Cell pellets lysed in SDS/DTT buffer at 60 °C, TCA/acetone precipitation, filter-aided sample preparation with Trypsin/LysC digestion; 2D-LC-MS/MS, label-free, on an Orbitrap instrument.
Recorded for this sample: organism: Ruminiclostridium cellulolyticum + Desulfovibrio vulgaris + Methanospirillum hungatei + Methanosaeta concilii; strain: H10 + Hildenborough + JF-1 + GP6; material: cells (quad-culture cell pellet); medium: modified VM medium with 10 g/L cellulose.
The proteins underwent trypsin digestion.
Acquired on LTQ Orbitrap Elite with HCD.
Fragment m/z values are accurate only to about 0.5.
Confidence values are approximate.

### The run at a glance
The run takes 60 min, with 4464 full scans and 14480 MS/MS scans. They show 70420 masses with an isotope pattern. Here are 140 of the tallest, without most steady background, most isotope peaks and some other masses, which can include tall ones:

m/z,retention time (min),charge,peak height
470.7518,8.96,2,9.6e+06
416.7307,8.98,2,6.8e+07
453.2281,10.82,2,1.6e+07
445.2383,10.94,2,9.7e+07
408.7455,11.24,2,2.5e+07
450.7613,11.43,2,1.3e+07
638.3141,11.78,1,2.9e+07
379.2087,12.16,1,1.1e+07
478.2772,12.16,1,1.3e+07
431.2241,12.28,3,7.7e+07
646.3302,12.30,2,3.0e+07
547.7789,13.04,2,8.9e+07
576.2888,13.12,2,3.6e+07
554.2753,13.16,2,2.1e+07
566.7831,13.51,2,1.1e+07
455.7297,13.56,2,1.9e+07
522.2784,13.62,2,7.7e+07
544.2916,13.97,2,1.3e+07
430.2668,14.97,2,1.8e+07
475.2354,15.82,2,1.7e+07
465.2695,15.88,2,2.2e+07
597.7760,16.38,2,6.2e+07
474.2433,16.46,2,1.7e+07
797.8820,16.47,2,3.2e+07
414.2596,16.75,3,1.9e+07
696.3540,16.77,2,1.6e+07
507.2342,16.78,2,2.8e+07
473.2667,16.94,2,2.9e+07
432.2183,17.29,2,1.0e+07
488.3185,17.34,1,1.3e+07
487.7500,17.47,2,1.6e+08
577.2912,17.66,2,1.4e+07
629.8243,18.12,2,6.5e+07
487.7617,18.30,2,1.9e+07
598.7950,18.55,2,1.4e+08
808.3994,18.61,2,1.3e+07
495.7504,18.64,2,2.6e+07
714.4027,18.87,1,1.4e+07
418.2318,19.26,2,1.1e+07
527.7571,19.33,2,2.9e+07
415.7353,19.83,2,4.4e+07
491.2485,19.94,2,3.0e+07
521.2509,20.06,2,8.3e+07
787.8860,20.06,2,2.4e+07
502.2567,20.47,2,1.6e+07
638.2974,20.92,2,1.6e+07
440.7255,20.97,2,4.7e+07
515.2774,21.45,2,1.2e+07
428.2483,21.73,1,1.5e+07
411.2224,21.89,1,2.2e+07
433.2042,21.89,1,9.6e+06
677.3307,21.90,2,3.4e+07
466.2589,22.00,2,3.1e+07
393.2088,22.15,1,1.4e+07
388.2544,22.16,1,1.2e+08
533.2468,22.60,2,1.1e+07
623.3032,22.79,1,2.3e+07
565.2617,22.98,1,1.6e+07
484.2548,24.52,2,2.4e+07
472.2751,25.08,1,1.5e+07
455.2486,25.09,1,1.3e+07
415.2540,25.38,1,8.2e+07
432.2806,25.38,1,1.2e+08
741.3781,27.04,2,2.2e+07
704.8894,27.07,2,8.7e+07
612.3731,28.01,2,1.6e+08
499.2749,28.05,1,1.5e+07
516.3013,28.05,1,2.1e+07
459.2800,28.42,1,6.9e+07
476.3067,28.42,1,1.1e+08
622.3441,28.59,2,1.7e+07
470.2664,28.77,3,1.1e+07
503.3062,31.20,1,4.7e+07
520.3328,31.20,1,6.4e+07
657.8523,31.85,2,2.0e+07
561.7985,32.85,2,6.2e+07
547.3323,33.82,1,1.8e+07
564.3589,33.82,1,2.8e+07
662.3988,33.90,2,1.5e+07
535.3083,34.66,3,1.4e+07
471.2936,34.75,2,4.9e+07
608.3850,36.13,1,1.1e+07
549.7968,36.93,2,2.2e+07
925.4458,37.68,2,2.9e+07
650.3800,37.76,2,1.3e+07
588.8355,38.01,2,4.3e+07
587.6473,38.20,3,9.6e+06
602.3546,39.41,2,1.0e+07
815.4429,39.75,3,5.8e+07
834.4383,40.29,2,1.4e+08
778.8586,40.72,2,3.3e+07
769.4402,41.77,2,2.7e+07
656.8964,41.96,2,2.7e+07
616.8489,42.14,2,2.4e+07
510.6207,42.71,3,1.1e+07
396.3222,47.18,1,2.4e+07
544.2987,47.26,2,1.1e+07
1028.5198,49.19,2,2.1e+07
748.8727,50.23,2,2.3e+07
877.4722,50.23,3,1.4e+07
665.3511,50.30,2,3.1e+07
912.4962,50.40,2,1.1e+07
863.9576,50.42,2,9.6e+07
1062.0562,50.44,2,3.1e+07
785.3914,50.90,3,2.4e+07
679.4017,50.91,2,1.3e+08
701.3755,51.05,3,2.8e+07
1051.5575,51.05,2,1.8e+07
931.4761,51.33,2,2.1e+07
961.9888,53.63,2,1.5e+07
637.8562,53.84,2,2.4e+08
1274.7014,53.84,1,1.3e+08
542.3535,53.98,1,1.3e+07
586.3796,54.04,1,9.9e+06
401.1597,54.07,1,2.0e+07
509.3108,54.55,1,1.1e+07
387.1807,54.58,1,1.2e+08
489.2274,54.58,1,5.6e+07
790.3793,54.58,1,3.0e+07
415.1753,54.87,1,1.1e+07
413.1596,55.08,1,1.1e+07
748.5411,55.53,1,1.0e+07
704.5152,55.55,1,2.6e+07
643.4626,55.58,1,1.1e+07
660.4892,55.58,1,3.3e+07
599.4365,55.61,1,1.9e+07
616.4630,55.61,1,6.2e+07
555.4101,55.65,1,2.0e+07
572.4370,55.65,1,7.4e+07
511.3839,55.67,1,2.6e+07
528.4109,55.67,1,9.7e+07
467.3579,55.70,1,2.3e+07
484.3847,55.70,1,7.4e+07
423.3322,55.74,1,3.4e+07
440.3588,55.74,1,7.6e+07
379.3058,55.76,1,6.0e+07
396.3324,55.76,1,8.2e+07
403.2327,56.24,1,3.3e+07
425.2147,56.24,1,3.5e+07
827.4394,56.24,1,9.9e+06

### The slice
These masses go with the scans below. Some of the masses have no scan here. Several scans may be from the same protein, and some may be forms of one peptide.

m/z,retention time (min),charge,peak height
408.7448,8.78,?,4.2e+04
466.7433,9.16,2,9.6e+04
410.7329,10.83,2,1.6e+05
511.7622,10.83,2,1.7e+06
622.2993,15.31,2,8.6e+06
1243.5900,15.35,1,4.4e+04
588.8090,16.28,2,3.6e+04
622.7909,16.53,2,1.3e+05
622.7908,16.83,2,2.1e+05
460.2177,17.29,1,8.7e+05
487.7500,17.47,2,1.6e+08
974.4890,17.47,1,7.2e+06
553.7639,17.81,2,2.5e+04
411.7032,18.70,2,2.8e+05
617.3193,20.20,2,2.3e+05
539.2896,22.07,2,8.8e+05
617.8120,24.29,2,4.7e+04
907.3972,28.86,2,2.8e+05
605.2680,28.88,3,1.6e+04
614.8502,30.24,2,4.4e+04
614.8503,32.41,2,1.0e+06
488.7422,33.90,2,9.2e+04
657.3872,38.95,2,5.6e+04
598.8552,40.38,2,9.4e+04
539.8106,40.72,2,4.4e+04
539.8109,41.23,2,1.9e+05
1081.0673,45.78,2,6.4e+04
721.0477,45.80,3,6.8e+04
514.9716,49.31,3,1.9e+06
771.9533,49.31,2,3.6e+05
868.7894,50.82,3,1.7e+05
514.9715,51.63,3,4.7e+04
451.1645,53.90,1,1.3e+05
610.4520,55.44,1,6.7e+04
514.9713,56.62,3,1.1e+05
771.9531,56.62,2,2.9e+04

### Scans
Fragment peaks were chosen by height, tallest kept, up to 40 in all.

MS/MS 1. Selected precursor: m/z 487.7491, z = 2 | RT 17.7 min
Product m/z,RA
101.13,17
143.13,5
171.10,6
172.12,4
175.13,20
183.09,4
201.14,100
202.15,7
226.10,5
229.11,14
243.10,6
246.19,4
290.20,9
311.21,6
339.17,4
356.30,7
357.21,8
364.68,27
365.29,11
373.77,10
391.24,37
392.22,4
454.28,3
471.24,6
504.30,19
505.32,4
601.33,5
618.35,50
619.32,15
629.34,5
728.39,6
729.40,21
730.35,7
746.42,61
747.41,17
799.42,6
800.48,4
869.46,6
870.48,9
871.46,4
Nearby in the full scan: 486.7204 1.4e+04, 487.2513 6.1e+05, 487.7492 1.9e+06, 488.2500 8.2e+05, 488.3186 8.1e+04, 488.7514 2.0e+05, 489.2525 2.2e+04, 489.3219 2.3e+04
Ranking: {"DIQNITDR": "very strong"}
What each peak is: y1 (175.13); a2 (201.14); b2 (229.11); y2 (290.20); b3-H2O (339.17); b3 (357.21); y6-H2O^2 (364.68); y6^2 (373.77); y3 (391.24); y3 13C (392.22); b4-NH3 (454.28); b4 (471.24); y4 (504.30); y4 13C (505.32); y5-NH3 (601.33); y5 (618.35); y5 13C (619.32); y6-H2O (728.39); y6-NH3 (729.40); y6-NH3 13C (730.35); y6 (746.42); y6 13C (747.41)

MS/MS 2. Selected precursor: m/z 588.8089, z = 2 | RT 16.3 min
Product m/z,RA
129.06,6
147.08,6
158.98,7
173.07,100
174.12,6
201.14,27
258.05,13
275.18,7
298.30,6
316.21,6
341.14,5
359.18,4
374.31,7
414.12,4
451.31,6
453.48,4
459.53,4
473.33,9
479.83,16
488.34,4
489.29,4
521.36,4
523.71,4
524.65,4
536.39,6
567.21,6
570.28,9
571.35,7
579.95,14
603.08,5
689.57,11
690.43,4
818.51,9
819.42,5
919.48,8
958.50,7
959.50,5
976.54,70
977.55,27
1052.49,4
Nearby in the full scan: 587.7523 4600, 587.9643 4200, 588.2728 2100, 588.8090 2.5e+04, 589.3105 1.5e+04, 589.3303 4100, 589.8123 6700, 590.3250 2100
Ranking: {"SIGTETDVVQK": "very strong"}
What each peak is: y1-H2O (129.06); y1 (147.08); a2 (173.07); b2 (201.14); b3 (258.05); y2 (275.18); b4-H2O (341.14); b4 (359.18); y3 (374.31); y4 (473.33); y9-H2O^2 (479.83); b5 (488.34); y5-H2O (570.28); precursor-H2O^2 (579.95); y6 (689.57); y6 13C (690.43); y7 (818.51); y7 13C (819.42); y8 (919.48); y9-H2O (958.50); y9 (976.54); y9 13C (977.55)

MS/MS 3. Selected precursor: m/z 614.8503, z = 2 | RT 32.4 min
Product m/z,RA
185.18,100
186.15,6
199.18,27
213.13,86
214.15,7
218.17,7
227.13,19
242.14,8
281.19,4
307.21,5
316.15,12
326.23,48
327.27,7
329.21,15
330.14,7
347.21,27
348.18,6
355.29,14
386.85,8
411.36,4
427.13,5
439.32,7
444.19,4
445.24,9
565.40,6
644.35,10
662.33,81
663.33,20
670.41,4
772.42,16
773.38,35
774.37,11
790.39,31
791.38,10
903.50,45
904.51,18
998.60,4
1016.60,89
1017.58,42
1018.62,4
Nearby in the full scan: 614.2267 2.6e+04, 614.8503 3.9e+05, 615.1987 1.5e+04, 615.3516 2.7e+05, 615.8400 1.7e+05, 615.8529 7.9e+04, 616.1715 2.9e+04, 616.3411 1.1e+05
Ranking: {"VILIQPW[Dioxidation]EAK": "strong"}
What each peak is: a2 (185.18); b2 (213.13); y2 (218.17); b3 (326.23); y3-H2O (329.21); y3 (347.21); y6-H2O^2 (386.85); a4 (411.36); b4 (439.32); y5-H2O (644.35); y5 (662.33); y5 13C (663.33); y6-H2O (772.42); y6-NH3 (773.38); y6-NH3 13C (774.37); y6 (790.39); y6 13C (791.38); y7 (903.50); y7 13C (904.51); y8-H2O (998.60); y8 (1016.60); y8 13C (1017.58)

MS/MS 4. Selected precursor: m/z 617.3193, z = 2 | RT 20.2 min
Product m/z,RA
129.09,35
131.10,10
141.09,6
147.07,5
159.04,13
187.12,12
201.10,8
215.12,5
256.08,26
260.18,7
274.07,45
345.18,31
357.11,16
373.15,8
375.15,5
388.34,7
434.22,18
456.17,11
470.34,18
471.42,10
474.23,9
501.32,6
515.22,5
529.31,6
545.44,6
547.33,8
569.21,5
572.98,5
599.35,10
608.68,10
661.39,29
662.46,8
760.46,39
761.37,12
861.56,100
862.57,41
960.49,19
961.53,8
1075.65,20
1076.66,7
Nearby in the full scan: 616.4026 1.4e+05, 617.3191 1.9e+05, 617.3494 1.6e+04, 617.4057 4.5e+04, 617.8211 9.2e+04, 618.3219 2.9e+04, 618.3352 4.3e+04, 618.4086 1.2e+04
Ranking: {"ASDVTVNLSAEK": "very strong"}
What each peak is: y1-H2O (129.09); a2 (131.10); b2-H2O (141.09); y1 (147.07); b2 (159.04); b3-H2O (256.08); b3 (274.07); a4 (345.18); b4 (373.15); y4 (434.22); b5-H2O (456.17); b5 (474.23); a6 (545.44); y5 (547.33); y11-H2O^2 (572.98); y6 (661.39); y6 13C (662.46); y7 (760.46); y7 13C (761.37); y8 (861.56); y8 13C (862.57); y9 (960.49); y9 13C (961.53); y10 (1075.65); y10 13C (1076.66)

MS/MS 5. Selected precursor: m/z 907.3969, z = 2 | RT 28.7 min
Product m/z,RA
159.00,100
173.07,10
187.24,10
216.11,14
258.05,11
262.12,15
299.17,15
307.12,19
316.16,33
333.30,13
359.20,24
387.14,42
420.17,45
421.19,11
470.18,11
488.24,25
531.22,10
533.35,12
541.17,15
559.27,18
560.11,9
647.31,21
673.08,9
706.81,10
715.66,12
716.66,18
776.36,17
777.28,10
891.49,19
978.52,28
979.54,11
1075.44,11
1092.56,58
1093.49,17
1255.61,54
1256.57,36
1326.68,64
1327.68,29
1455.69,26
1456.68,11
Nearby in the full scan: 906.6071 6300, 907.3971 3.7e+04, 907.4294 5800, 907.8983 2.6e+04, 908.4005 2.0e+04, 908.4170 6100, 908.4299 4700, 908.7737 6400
Ranking: {"TAWEAYNSDENISADK": "very strong"}
What each peak is: imm(W) (159.00); b2 (173.07); y2 (262.12); y3-NH3 (316.16); y3 (333.30); b3 (359.20); y4 (420.17); y4 13C (421.19); b4-H2O (470.18); b4 (488.24); a5 (531.22); y5 (533.35); b5-H2O (541.17); b5 (559.27); y6 (647.31); y7 (776.36); y7 13C (777.28); y8 (891.49); y9 (978.52); y9 13C (979.54); y10-NH3 (1075.44); y10 (1092.56); y10 13C (1093.49); y11 (1255.61); y11 13C (1256.57); y12 (1326.68); y12 13C (1327.68); y13 (1455.69); y13 13C (1456.68)

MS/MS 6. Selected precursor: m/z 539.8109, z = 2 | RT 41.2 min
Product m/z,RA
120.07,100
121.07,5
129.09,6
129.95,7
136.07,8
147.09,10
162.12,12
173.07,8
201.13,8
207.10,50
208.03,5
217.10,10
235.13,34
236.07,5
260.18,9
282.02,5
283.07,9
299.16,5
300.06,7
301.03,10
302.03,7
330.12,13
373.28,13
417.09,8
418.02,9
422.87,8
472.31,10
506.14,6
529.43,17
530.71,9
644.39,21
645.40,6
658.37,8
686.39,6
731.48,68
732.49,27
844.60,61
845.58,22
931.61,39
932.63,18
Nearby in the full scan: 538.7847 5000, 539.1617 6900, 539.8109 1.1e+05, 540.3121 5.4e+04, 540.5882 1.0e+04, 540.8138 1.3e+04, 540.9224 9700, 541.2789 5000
Ranking: {"FSLSDGVLIK": "very strong"}
What each peak is: y1-H2O (129.09); y1 (147.09); a2 (207.10); b2-H2O (217.10); b2 (235.13); y2 (260.18); b3-H2O (330.12); y3 (373.28); b4-H2O (417.09); y8^2 (422.87); y4 (472.31); y5 (529.43); precursor-H2O^2 (530.71); y6 (644.39); y6 13C (645.40); y7 (731.48); y7 13C (732.49); y8 (844.60); y8 13C (845.58); y9 (931.61); y9 13C (932.63)

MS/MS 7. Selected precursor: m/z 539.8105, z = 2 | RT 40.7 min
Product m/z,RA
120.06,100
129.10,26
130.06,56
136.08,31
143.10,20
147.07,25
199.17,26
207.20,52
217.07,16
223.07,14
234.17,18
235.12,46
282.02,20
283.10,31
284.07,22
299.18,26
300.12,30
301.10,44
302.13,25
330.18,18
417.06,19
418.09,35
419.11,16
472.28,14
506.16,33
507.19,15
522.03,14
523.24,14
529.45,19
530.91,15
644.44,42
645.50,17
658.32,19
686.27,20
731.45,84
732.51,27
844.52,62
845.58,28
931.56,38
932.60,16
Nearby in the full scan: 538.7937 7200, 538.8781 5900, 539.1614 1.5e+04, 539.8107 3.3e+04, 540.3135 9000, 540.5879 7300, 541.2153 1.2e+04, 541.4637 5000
The same precursor as scan 6 and at about the same time. The peaks in common include that scan's b2, y1, y4, y5, y6, y7, y8 and y9.
Ranking: {"FSLSDGVLIK": "very strong"}
What each peak is: y1-H2O (129.10); y1-NH3 (130.06); y1 (147.07); a2 (207.20); b2-H2O (217.07); b2 (235.12); b3-H2O (330.18); y4 (472.28); y5 (529.45); precursor-H2O^2 (530.91); y6 (644.44); y6 13C (645.50); y7 (731.45); y7 13C (732.51); y8 (844.52); y8 13C (845.58); y9 (931.56)

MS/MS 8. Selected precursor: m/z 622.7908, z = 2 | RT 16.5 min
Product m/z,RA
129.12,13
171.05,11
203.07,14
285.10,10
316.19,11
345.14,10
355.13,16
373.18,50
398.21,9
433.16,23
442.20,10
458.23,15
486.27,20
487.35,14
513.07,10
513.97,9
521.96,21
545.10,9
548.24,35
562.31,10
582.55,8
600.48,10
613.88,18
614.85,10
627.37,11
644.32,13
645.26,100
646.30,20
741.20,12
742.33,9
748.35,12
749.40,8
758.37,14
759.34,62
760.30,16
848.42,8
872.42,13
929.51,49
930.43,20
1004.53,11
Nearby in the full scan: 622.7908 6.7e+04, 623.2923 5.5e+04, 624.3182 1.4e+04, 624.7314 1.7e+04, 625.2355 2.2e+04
Ranking: {"SDIGINPN[Deamidated]NDGK": "strong"}
What each peak is: y1-H2O (129.12); b2 (203.07); b3 (316.19); a4 (345.14); b4-H2O (355.13); b4 (373.18); y4 (433.16); a5 (458.23); b5 (486.27); y10^2 (521.96); y5 (548.24); precursor-H2O^2 (613.88); y6 (645.26); y6 13C (646.30); y7 (759.34); y7 13C (760.30); y8 (872.42); y9 (929.51); y9 13C (930.43)

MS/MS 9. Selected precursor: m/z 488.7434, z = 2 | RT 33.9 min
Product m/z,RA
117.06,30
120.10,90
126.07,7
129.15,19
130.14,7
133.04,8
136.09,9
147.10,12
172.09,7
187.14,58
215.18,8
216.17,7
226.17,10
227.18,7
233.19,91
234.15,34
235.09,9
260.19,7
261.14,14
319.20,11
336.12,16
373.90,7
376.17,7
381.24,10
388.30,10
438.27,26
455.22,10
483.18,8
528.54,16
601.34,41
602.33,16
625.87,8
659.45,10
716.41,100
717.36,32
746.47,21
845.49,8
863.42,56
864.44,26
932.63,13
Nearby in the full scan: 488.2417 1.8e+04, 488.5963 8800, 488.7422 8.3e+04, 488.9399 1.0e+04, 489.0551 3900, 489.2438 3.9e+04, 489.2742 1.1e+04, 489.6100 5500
Ranking: {"LFDYGFSK": "very strong"}
What each peak is: imm(F) (120.10); y1-H2O (129.15); imm(Y) (136.09); y1 (147.10); a2 (233.19); b2 (261.14); b3 (376.17); y3 (381.24); y4 (438.27); y5 (601.34); y5 13C (602.33); y6 (716.41); y6 13C (717.36); y7-H2O (845.49); y7 (863.42); y7 13C (864.44)

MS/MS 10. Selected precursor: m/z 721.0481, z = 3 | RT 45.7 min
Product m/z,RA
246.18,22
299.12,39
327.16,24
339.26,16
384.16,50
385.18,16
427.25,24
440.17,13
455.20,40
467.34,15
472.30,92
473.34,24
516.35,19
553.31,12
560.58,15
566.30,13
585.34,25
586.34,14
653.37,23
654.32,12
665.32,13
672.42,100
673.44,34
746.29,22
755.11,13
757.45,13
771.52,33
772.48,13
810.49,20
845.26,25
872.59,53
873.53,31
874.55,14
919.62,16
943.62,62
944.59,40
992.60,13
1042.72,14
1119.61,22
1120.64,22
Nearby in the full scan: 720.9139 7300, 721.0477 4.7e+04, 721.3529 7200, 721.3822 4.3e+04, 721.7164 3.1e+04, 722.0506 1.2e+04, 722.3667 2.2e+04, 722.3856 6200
Ranking: {"YYGAPTPIQQVATVSIPEAR": "very strong"}
What each peak is: y2 (246.18); a2 (299.12); b2 (327.16); b3 (384.16); b3 13C (385.18); a4 (427.25); b4 (455.20); y4 (472.30); y4 13C (473.34); b10^2 (560.58); y5 (585.34); b6 (653.37); b6 13C (654.32); y6 (672.42); y6 13C (673.44); y14^2 (755.11); y7 (771.52); y7 13C (772.48); y8 (872.59); y8 13C (873.53); y9 (943.62); y9 13C (944.59); y10 (1042.72); b10 (1119.61)

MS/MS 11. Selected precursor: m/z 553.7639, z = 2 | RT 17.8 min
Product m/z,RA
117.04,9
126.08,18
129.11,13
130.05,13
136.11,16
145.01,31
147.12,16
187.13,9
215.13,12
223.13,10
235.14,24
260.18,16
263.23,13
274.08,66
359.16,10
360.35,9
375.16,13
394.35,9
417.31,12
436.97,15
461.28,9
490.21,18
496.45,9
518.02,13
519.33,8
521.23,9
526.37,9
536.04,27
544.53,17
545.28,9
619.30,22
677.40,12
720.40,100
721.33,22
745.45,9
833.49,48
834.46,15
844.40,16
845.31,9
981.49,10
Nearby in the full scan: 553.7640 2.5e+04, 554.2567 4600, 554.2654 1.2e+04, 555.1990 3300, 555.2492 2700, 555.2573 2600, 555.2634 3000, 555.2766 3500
Ranking: {"SGEITEDDLK": "very strong"}
What each peak is: a2 (117.04); y1-H2O (129.11); b2 (145.01); y1 (147.12); y2 (260.18); b3 (274.08); a4 (359.16); y3 (375.16); y7^2 (417.31); y4 (490.21); y5 (619.30); y6 (720.40); y6 13C (721.33); y7 (833.49); y7 13C (834.46)

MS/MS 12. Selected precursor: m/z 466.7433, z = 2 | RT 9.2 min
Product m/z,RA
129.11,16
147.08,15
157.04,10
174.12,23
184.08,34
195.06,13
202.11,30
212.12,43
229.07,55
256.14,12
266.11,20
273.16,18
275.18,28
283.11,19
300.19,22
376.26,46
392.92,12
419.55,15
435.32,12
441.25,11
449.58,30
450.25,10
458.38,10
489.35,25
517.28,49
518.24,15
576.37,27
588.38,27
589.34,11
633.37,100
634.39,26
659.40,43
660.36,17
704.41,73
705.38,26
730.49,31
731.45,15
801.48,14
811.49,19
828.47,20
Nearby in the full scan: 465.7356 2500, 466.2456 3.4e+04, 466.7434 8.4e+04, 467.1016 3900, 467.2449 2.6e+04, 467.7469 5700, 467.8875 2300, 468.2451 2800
Ranking: {"NNAGSITGAK": "very strong"}
What each peak is: y1-H2O (129.11); y1 (147.08); b2-NH3 (212.12); b2 (229.07); y3 (275.18); b3-NH3 (283.11); b3 (300.19); y4 (376.26); y5 (489.35); y6 (576.37); y7 (633.37); y7 13C (634.39); y8 (704.41); y8 13C (705.38); y9-NH3 (801.48)

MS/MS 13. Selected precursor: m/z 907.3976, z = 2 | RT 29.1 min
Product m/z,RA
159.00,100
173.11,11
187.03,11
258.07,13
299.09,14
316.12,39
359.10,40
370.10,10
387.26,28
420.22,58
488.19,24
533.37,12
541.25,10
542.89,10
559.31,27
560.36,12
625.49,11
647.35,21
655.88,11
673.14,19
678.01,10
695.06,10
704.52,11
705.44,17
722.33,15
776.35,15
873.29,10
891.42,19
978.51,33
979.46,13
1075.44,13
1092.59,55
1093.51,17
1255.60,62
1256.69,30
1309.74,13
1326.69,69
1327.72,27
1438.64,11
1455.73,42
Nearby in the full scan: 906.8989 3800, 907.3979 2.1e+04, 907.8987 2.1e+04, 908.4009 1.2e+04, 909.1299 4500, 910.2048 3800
The same precursor as scan 5 and at about the same time. The peaks in common include scan 5's y6, y7, y8, y9, y10, y11, y12 and y13.
Ranking: {"TAWEAYNSDENISADK": "very strong"}
What each peak is: imm(W) (159.00); b2 (173.11); b3 (359.10); y4 (420.22); b4 (488.19); y5 (533.37); b5-H2O (541.25); b5 (559.31); b5 13C (560.36); y6 (647.35); b6 (722.33); y7 (776.35); y8 (891.42); y9 (978.51); y9 13C (979.46); y10-NH3 (1075.44); y10 (1092.59); y10 13C (1093.51); y11 (1255.60); y11 13C (1256.69); y12 (1326.69); y12 13C (1327.72); y13-NH3 (1438.64); y13 (1455.73)

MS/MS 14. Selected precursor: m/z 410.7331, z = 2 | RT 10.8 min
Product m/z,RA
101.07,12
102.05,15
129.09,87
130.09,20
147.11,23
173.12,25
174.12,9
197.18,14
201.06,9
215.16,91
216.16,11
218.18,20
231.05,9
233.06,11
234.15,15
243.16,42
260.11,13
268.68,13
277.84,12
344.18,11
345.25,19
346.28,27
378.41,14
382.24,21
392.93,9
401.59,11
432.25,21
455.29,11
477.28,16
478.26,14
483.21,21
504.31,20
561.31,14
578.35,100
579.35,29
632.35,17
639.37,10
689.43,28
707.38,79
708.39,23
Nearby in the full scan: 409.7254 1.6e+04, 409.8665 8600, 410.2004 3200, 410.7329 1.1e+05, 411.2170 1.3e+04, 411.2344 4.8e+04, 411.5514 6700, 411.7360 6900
Ranking: {"IETMKAK": "very strong"}
What each peak is: y1-H2O (129.09); y1 (147.11); a2 (215.16); y2 (218.18); b2 (243.16); b3 (344.18); y3 (346.28); y4 (477.28); y5-NH3 (561.31); y5 (578.35); y5 13C (579.35); y6-H2O (689.43); y6 (707.38); y6 13C (708.39)

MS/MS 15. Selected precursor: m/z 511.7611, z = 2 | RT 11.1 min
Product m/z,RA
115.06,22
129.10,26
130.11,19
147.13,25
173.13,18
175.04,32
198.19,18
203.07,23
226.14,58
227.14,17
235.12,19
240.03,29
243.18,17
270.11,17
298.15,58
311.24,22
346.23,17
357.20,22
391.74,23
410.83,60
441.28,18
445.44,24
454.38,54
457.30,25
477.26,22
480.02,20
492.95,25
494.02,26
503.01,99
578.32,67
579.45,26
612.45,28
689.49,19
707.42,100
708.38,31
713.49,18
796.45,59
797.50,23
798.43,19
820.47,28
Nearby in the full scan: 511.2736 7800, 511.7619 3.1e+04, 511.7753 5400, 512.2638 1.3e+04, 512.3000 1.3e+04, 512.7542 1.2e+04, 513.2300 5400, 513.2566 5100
Against scan 14, the neutral mass is about 202.06 Da heavier. The two peak together, so the shorter may have broken off the longer in the ion source. Shared peaks include scan 14's y1, y3, y4, y5 and y6.
Ranking: {"DSIETMKAK": "very strong"}
What each peak is: y1-H2O (129.10); y1 (147.13); a2 (175.04); b2 (203.07); b3-H2O (298.15); y3 (346.23); y7^2 (410.83); y8^2 (454.38); y4 (477.26); precursor-H2O^2 (503.01); y5 (578.32); y5 13C (579.45); y6 (707.42); y6 13C (708.38); y7 (820.47)

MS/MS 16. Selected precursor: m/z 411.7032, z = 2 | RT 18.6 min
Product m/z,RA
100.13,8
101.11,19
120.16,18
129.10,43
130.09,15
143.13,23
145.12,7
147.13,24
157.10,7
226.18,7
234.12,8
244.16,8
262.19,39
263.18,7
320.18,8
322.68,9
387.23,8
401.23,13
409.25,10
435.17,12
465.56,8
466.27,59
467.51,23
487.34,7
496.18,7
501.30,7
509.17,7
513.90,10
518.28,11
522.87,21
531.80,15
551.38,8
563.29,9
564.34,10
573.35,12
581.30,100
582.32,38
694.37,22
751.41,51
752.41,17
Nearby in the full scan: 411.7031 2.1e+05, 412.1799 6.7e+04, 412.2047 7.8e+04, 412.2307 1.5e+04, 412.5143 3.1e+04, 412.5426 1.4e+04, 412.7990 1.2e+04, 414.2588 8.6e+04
Ranking: {"AGIDGFDK": "very strong"}
What each peak is: a2 (101.11); imm(F) (120.16); b2 (129.10); y1 (147.13); y2-H2O (244.16); y2 (262.19); y3 (409.25); y4 (466.27); y5-H2O (563.29); y5 (581.30); y5 13C (582.32); y6 (694.37); y7 (751.41); y7 13C (752.41)

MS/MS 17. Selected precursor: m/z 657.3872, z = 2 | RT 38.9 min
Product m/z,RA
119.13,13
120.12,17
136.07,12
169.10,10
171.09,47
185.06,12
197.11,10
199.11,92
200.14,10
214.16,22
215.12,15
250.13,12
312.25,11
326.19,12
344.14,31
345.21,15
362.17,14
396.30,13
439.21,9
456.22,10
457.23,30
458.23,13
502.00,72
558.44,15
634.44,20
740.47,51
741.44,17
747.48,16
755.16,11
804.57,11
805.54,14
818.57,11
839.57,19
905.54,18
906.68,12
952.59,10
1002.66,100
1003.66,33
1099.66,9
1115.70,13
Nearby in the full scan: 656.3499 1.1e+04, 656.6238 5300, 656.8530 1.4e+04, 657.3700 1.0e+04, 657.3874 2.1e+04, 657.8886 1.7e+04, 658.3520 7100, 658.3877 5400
Ranking: {"VVIPSAISGLETK": "very strong"}
What each peak is: a2 (171.09); b2 (199.11); b3 (312.25); y10^2 (502.00); y11^2 (558.44); y6 (634.44); y7 (747.48); y8 (818.57); y9 (905.54); y9 13C (906.68); y10 (1002.66); y10 13C (1003.66); y11 (1115.70)

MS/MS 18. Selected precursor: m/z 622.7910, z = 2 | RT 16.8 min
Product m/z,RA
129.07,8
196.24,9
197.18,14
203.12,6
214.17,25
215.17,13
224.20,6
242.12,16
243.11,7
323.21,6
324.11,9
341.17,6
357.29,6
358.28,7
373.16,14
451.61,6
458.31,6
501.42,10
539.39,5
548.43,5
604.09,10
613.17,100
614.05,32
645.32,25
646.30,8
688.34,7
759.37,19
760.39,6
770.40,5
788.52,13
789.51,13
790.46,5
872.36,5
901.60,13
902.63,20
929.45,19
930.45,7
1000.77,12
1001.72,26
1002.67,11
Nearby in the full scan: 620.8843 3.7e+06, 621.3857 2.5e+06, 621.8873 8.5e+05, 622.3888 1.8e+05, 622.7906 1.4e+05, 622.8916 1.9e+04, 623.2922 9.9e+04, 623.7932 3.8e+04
Ranking: {"SDIGINPN[Deamidated]NDGK": "weak", "SDIGINPNN[Deamidated]DGK": "weak"}
Same sequence; the site is what is uncertain.
What each peak is for the first candidate: y1-H2O (129.07); b2 (203.12); y6^2 (323.21); b4 (373.16); a5 (458.31); y5 (548.43); y6 (645.32); y6 13C (646.30); y7 (759.37); y7 13C (760.39); y8 (872.36); y9 (929.45); y9 13C (930.45)

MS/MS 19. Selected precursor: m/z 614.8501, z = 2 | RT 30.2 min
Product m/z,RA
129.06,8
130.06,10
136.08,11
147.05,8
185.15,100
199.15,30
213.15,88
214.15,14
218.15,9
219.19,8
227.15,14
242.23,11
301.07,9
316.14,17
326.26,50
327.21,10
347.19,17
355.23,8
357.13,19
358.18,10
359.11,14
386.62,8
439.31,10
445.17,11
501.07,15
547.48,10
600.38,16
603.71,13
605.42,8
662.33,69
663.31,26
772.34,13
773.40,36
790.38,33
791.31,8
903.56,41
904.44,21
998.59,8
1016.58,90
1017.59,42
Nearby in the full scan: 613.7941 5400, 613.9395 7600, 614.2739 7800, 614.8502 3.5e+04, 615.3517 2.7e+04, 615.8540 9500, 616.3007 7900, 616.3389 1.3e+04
Same precursor as scan 3, but 2 min earlier. The peaks in common include that scan's b3, b4, y2, y3, y5, y6, y7 and y8.
Ranking: {"VILIQPW[Dioxidation]EAK": "strong"}
What each peak is: y1-H2O (129.06); y1-NH3 (130.06); y1 (147.05); a2 (185.15); b2 (213.15); y2 (218.15); b3 (326.26); y3 (347.19); b4 (439.31); y5 (662.33); y5 13C (663.31); y6-H2O (772.34); y6-NH3 (773.40); y6 (790.38); y6 13C (791.31); y7 (903.56); y7 13C (904.44); y8-H2O (998.59); y8 (1016.58); y8 13C (1017.59)

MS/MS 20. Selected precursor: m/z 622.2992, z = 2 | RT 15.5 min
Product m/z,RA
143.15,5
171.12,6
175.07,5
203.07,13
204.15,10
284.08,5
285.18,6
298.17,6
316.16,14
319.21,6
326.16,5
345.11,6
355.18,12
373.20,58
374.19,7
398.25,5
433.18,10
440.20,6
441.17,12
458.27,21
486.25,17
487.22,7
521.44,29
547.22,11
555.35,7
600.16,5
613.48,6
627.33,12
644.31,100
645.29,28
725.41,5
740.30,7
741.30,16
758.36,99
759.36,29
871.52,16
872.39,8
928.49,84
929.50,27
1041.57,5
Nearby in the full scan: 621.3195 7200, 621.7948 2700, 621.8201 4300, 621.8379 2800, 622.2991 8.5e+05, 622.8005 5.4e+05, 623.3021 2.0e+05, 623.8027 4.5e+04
Compared with scan 8, this peptide measures about 0.98 Da lighter. Recurring here: that scan's b2, b3, b4, b5 and y4.
Ranking: {"SDIGINPNNDGK": "very strong"}
What each peak is: a2 (175.07); b2 (203.07); y2 (204.15); b3-H2O (298.17); b3 (316.16); y3 (319.21); a4 (345.11); b4-H2O (355.18); b4 (373.20); b4 13C (374.19); y4 (433.18); a5 (458.27); b5 (486.25); b5 13C (487.22); y10^2 (521.44); y5 (547.22); b6 (600.16); precursor-H2O^2 (613.48); y6-NH3 (627.33); y6 (644.31); y6 13C (645.29); y7-H2O (740.30); y7-NH3 (741.30); y7 (758.36); y7 13C (759.36); y8 (871.52); y8 13C (872.39); y9 (928.49); y9 13C (929.50); y10 (1041.57)

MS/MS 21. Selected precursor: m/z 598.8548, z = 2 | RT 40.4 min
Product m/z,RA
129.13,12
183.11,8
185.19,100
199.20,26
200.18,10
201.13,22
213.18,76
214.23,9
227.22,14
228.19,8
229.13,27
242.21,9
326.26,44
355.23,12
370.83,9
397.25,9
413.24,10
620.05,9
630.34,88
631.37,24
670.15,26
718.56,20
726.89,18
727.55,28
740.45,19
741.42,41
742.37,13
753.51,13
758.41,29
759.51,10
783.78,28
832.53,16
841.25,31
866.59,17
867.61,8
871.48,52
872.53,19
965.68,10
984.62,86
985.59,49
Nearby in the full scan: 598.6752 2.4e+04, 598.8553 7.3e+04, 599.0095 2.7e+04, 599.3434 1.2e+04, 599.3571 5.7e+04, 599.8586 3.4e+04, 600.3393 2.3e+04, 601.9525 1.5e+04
Compared with scan 19, this peptide measures about 31.99 Da lighter. The peaks in common include that scan's b2 and b3. Shifted by that mass: scan 19's y5 to 630.34, y6 to 758.41, y7 to 871.48, y8 to 984.62.
Ranking: {"VILIQPWEAK": "strong"}
What each peak is: y1-H2O (129.13); a2 (185.19); y2-NH3 (201.13); b2 (213.18); b3 (326.26); y6-H2O^2 (370.83); y5 (630.34); y5 13C (631.37); y6 (758.41); y6 13C (759.51); b7-H2O (832.53); y7 (871.48); y7 13C (872.53); y8 (984.62); y8 13C (985.59)

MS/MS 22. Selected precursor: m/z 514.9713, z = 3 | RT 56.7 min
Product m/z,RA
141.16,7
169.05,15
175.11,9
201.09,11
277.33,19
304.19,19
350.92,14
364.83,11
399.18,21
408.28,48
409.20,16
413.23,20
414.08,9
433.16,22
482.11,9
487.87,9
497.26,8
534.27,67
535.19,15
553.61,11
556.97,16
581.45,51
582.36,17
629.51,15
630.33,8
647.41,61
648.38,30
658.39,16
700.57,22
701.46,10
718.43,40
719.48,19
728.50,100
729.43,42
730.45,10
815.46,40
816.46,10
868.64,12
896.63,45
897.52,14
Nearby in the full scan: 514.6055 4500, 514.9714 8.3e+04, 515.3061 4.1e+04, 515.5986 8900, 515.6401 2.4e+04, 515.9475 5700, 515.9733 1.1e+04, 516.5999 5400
Ranking: {"VLRLVFPALTEER": "very strong"}
What each peak is: y1 (175.11); y2 (304.19); y6-H2O^2 (350.92); b6^2 (364.83); y7^2 (408.28); b7^2 (413.23); y3 (433.16); y8^2 or y12^3 (482.11); y4 (534.27); y4 13C (535.19); b5 (581.45); b5 13C (582.36); y5 (647.41); y5 13C (648.38); y6 (718.43); y6 13C (719.48); b6 (728.50); b6 13C (729.43); y7 (815.46); y7 13C (816.46); b8 (896.63); b8 13C (897.52)

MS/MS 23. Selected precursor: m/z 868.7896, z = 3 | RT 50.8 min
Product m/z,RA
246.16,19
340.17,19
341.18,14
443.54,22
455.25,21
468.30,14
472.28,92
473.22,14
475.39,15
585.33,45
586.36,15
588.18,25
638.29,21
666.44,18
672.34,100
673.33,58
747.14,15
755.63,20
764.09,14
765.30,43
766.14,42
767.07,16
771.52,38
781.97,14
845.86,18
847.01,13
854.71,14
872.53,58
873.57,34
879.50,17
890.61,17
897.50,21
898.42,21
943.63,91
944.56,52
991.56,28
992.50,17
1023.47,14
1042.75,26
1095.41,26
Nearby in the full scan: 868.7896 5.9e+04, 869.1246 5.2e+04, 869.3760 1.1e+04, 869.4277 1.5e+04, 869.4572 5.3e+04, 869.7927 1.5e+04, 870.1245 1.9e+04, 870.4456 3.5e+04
Relative to scan 10, this peptide measures about 443.22 Da heavier. The peaks in common include scan 10's y2, y4, y5, y6, y7, y8, y9 and y10. Moved by the same mass, divided by the ion's charge: that scan's b10^2 to 781.97 (b14^2 here).
Ranking: {"LTIDYYGAPTPIQQ[Deamidated]VATVSIPEAR": "weak", "LTIDYYGAPTPIQ[Deamidated]QVATVSIPEAR": "weak"}
Same sequence; the site is what is uncertain.
What each peak is for the first candidate: y2 (246.16); y4-NH3 (455.25); y4 (472.28); y4 13C (473.22); y5 (585.33); y5 13C (586.36); y6 (672.34); y6 13C (673.33); y14^2 (755.63); y7 (771.52); b14^2 (781.97); y16^2 (854.71); y8 (872.53); y8 13C (873.57); b8-H2O (879.50); b8 (897.50); y9 (943.63); y9 13C (944.56); y10 (1042.75); b10 (1095.41)

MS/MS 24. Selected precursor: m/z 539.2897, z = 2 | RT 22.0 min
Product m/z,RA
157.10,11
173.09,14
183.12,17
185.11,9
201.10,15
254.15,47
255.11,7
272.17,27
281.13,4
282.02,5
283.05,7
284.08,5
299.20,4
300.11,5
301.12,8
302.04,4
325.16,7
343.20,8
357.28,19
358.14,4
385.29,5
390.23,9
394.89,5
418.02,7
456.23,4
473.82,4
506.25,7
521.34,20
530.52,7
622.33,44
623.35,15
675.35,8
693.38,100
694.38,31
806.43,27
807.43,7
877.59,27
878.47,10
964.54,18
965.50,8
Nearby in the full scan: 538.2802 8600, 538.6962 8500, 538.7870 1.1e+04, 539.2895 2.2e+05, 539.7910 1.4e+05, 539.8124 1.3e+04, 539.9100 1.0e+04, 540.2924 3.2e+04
Ranking: {"LSAIATMTNR": "very strong"}
What each peak is: y1-H2O (157.10); a2 (173.09); b2-H2O (183.12); b2 (201.10); b3-H2O (254.15); b3 (272.17); a4 (357.28); b4 (385.29); y3 (390.23); b5 (456.23); y9-H2O^2 (473.82); y4 (521.34); precursor-H2O^2 (530.52); y5 (622.33); y5 13C (623.35); y6-H2O (675.35); y6 (693.38); y6 13C (694.38); y7 (806.43); y7 13C (807.43); y8 (877.59); y8 13C (878.47); y9 (964.54); y9 13C (965.50)

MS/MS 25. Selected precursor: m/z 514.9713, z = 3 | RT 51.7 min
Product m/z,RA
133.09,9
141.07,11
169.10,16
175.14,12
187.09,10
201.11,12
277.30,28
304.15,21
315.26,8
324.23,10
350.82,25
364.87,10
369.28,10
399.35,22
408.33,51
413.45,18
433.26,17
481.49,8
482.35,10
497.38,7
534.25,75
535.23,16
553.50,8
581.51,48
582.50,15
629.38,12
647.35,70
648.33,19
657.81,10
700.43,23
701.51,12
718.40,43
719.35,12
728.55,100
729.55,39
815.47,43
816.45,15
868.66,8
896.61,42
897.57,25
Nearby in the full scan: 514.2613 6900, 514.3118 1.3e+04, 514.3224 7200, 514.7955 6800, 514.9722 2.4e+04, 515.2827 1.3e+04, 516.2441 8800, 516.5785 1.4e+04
Same precursor as scan 22, but 5 min earlier. Recurring here: that scan's y1, y2, y3, y4, y5, y6, y7 and y7^2.
Ranking: {"VLRLVFPALTEER": "very strong"}
What each peak is: y1 (175.14); y2 (304.15); y5-H2O^2 (315.26); y5^2 (324.23); y6-H2O^2 (350.82); b6^2 (364.87); b3 (369.28); y7-H2O^2 (399.35); y7^2 (408.33); b7^2 (413.45); y3 (433.26); b4 (482.35); y4 (534.25); y4 13C (535.23); a5 (553.50); b5 (581.51); b5 13C (582.50); y5-H2O (629.38); y5 (647.35); y5 13C (648.33); y6 (718.40); y6 13C (719.35); b6 (728.55); b6 13C (729.55); y7 (815.47); y7 13C (816.45); b8 (896.61); b8 13C (897.57)

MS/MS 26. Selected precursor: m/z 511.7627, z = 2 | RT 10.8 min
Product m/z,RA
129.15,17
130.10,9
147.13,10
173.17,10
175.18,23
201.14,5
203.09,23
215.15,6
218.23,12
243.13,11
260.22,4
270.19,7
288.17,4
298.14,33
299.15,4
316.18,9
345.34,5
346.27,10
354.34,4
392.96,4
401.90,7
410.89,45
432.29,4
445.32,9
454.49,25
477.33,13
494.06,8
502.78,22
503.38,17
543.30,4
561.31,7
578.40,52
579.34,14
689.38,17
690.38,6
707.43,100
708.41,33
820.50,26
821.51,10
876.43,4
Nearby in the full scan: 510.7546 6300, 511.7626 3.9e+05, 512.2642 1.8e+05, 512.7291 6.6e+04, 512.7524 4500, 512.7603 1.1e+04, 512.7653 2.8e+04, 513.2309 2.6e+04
Same precursor as scan 15 and at about the same time. Shared peaks include scan 15's y1, y3, y4, y5, y6, y7, y7^2 and y8^2.
Ranking: {"DSIETMKAK": "very strong"}
What each peak is: y1-H2O (129.15); y1 (147.13); a2 (175.18); y2-NH3 (201.14); b2 (203.09); y2 (218.23); a3 (288.17); b3-H2O (298.14); b3 (316.18); y6-H2O^2 (345.34); y3 (346.27); y6^2 (354.34); y7-H2O^2 (401.90); y7^2 (410.89); b4 (445.32); y8^2 (454.49); y4 (477.33); precursor-H2O^2 (502.78); y5-NH3 (561.31); y5 (578.40); y5 13C (579.34); y6-H2O (689.38); y6 (707.43); y6 13C (708.41); y7 (820.50); y7 13C (821.51); b8 (876.43)

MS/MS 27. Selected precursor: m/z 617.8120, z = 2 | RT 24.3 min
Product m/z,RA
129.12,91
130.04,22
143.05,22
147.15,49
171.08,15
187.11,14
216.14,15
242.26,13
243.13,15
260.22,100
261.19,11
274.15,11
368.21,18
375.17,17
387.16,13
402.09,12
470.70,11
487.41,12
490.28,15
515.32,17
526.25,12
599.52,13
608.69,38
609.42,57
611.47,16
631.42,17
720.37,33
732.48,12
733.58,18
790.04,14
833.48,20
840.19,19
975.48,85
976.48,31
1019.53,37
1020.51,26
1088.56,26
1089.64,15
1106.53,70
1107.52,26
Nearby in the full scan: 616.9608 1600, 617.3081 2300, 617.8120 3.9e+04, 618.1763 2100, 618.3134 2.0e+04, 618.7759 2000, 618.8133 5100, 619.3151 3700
Relative to scan 11, this peptide measures about 128.10 Da heavier. The peaks in common include scan 11's y1, y2, y3, y4, y6 and y7. Moved by the same mass: scan 11's b3 to 402.09 (b4 here).
Ranking: {"KSGEITEDDLK": "very strong"}
What each peak is: y1-H2O (129.12); y1 (147.15); b2 (216.14); y2-H2O (242.26); y2-NH3 (243.13); y2 (260.22); y3 (375.17); b4 (402.09); y4 (490.28); b5 (515.32); precursor-H2O^2 (608.69); y6 (720.37); y7 (833.48); b9 (975.48); b9 13C (976.48); y9 (1019.53); y9 13C (1020.51); b10 (1088.56); b10 13C (1089.64); y10 (1106.53); y10 13C (1107.52)

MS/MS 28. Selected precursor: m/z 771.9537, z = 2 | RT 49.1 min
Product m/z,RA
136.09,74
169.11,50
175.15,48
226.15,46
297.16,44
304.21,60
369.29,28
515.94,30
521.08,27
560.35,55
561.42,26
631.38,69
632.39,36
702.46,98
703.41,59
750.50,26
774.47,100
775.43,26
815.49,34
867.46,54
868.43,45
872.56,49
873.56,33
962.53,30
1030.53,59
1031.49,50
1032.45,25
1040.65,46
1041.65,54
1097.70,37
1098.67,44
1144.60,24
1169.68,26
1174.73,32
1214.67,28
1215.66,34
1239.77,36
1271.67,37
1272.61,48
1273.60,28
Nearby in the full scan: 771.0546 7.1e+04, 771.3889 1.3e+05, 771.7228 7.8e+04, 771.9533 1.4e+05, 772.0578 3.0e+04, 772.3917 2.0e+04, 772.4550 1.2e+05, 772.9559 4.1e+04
Same neutral mass as scan 22, in a different charge state, but 8 min earlier. Recurring here: scan 22's y1, y2 and y7.
Ranking: {"VLRLVFPALTEER": "strong"}
What each peak is: y1 (175.15); y2 (304.21); b3 (369.29); y7 (815.49); y8 (962.53); y10 (1174.73); b11 (1239.77)

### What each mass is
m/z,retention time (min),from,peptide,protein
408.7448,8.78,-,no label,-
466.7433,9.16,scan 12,NNAGSITGAK,cellulase (B8I0M3)
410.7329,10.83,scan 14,IETMKAK,frr
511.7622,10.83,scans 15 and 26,DSIETMKAK,frr
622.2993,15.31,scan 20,SDIGINPNNDGK,frr
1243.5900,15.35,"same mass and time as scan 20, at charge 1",SDIGINPNNDGK,frr
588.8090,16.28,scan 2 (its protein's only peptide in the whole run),SIGTETDVVQK,hisS (rests on one peptide)
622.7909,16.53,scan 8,SDIGINPN[Deamidated]NDGK,frr
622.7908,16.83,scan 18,SDIGINPN[Deamidated]NDGK (site uncertain),frr
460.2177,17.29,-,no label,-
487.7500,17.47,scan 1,DIQNITDR,frr
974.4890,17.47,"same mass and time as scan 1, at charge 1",DIQNITDR,frr
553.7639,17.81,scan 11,SGEITEDDLK,frr
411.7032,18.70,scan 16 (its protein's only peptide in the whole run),AGIDGFDK,Lytic transglycosylase catalytic (B8I3Y5) (rests on one peptide)
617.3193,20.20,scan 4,ASDVTVNLSAEK,cellulase (B8I0M3)
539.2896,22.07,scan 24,LSAIATMTNR,Probable nicotinate-nucleotide pyrophosphorylase [carboxylating] (B8I2A3)
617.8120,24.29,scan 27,KSGEITEDDLK,frr
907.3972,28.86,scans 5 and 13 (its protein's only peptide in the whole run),TAWEAYNSDENISADK,mraZ (rests on one peptide)
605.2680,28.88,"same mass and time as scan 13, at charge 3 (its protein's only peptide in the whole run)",TAWEAYNSDENISADK,mraZ (rests on one peptide)
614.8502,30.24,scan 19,VILIQPW[Dioxidation]EAK,frr
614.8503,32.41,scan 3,VILIQPW[Dioxidation]EAK,frr
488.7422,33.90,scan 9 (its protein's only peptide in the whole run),LFDYGFSK,serine-type D-Ala-D-Ala carboxypeptidase (B8I6L0) (rests on one peptide)
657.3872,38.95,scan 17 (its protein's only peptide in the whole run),VVIPSAISGLETK,fwdB (rests on one peptide)
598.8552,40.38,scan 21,VILIQPWEAK,frr
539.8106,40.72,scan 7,FSLSDGVLIK,Probable nicotinate-nucleotide pyrophosphorylase [carboxylating] (B8I2A3)
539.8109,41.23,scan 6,FSLSDGVLIK,Probable nicotinate-nucleotide pyrophosphorylase [carboxylating] (B8I2A3)
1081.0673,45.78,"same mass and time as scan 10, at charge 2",YYGAPTPIQQVATVSIPEAR,frr
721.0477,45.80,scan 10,YYGAPTPIQQVATVSIPEAR,frr
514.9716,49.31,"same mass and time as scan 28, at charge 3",VLRLVFPALTEER,frr
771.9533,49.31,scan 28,VLRLVFPALTEER,frr
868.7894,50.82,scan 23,LTIDYYGAPTPIQQ[Deamidated]VATVSIPEAR (site uncertain),frr
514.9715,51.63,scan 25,VLRLVFPALTEER,frr
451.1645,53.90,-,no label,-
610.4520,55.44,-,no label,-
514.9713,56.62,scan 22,VLRLVFPALTEER,frr
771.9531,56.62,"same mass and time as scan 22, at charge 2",VLRLVFPALTEER,frr

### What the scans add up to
- Scans 1, 3, 8, 10, 11, 14, 15, 18, 19, 20, 21, 22, 23, 25, 26, 27 and 28: 10 peptides of Ribosome-recycling factor (frr, B8I6D5). These scans cover residues 40-73, 85-109, 134-142, 144-154 and 159-166 of its 185 residues.
- Scans 4 and 12: 2 peptides of cellulase (Ccel_1242, B8I0M3). These scans cover residues 33-44 and 192-201 of its 629 residues.
- Scans 6, 7 and 24: 2 peptides of Probable nicotinate-nucleotide pyrophosphorylase [carboxylating] (Ccel_3478, B8I2A3). These scans cover residues 108-117 and 157-166 of its 278 residues.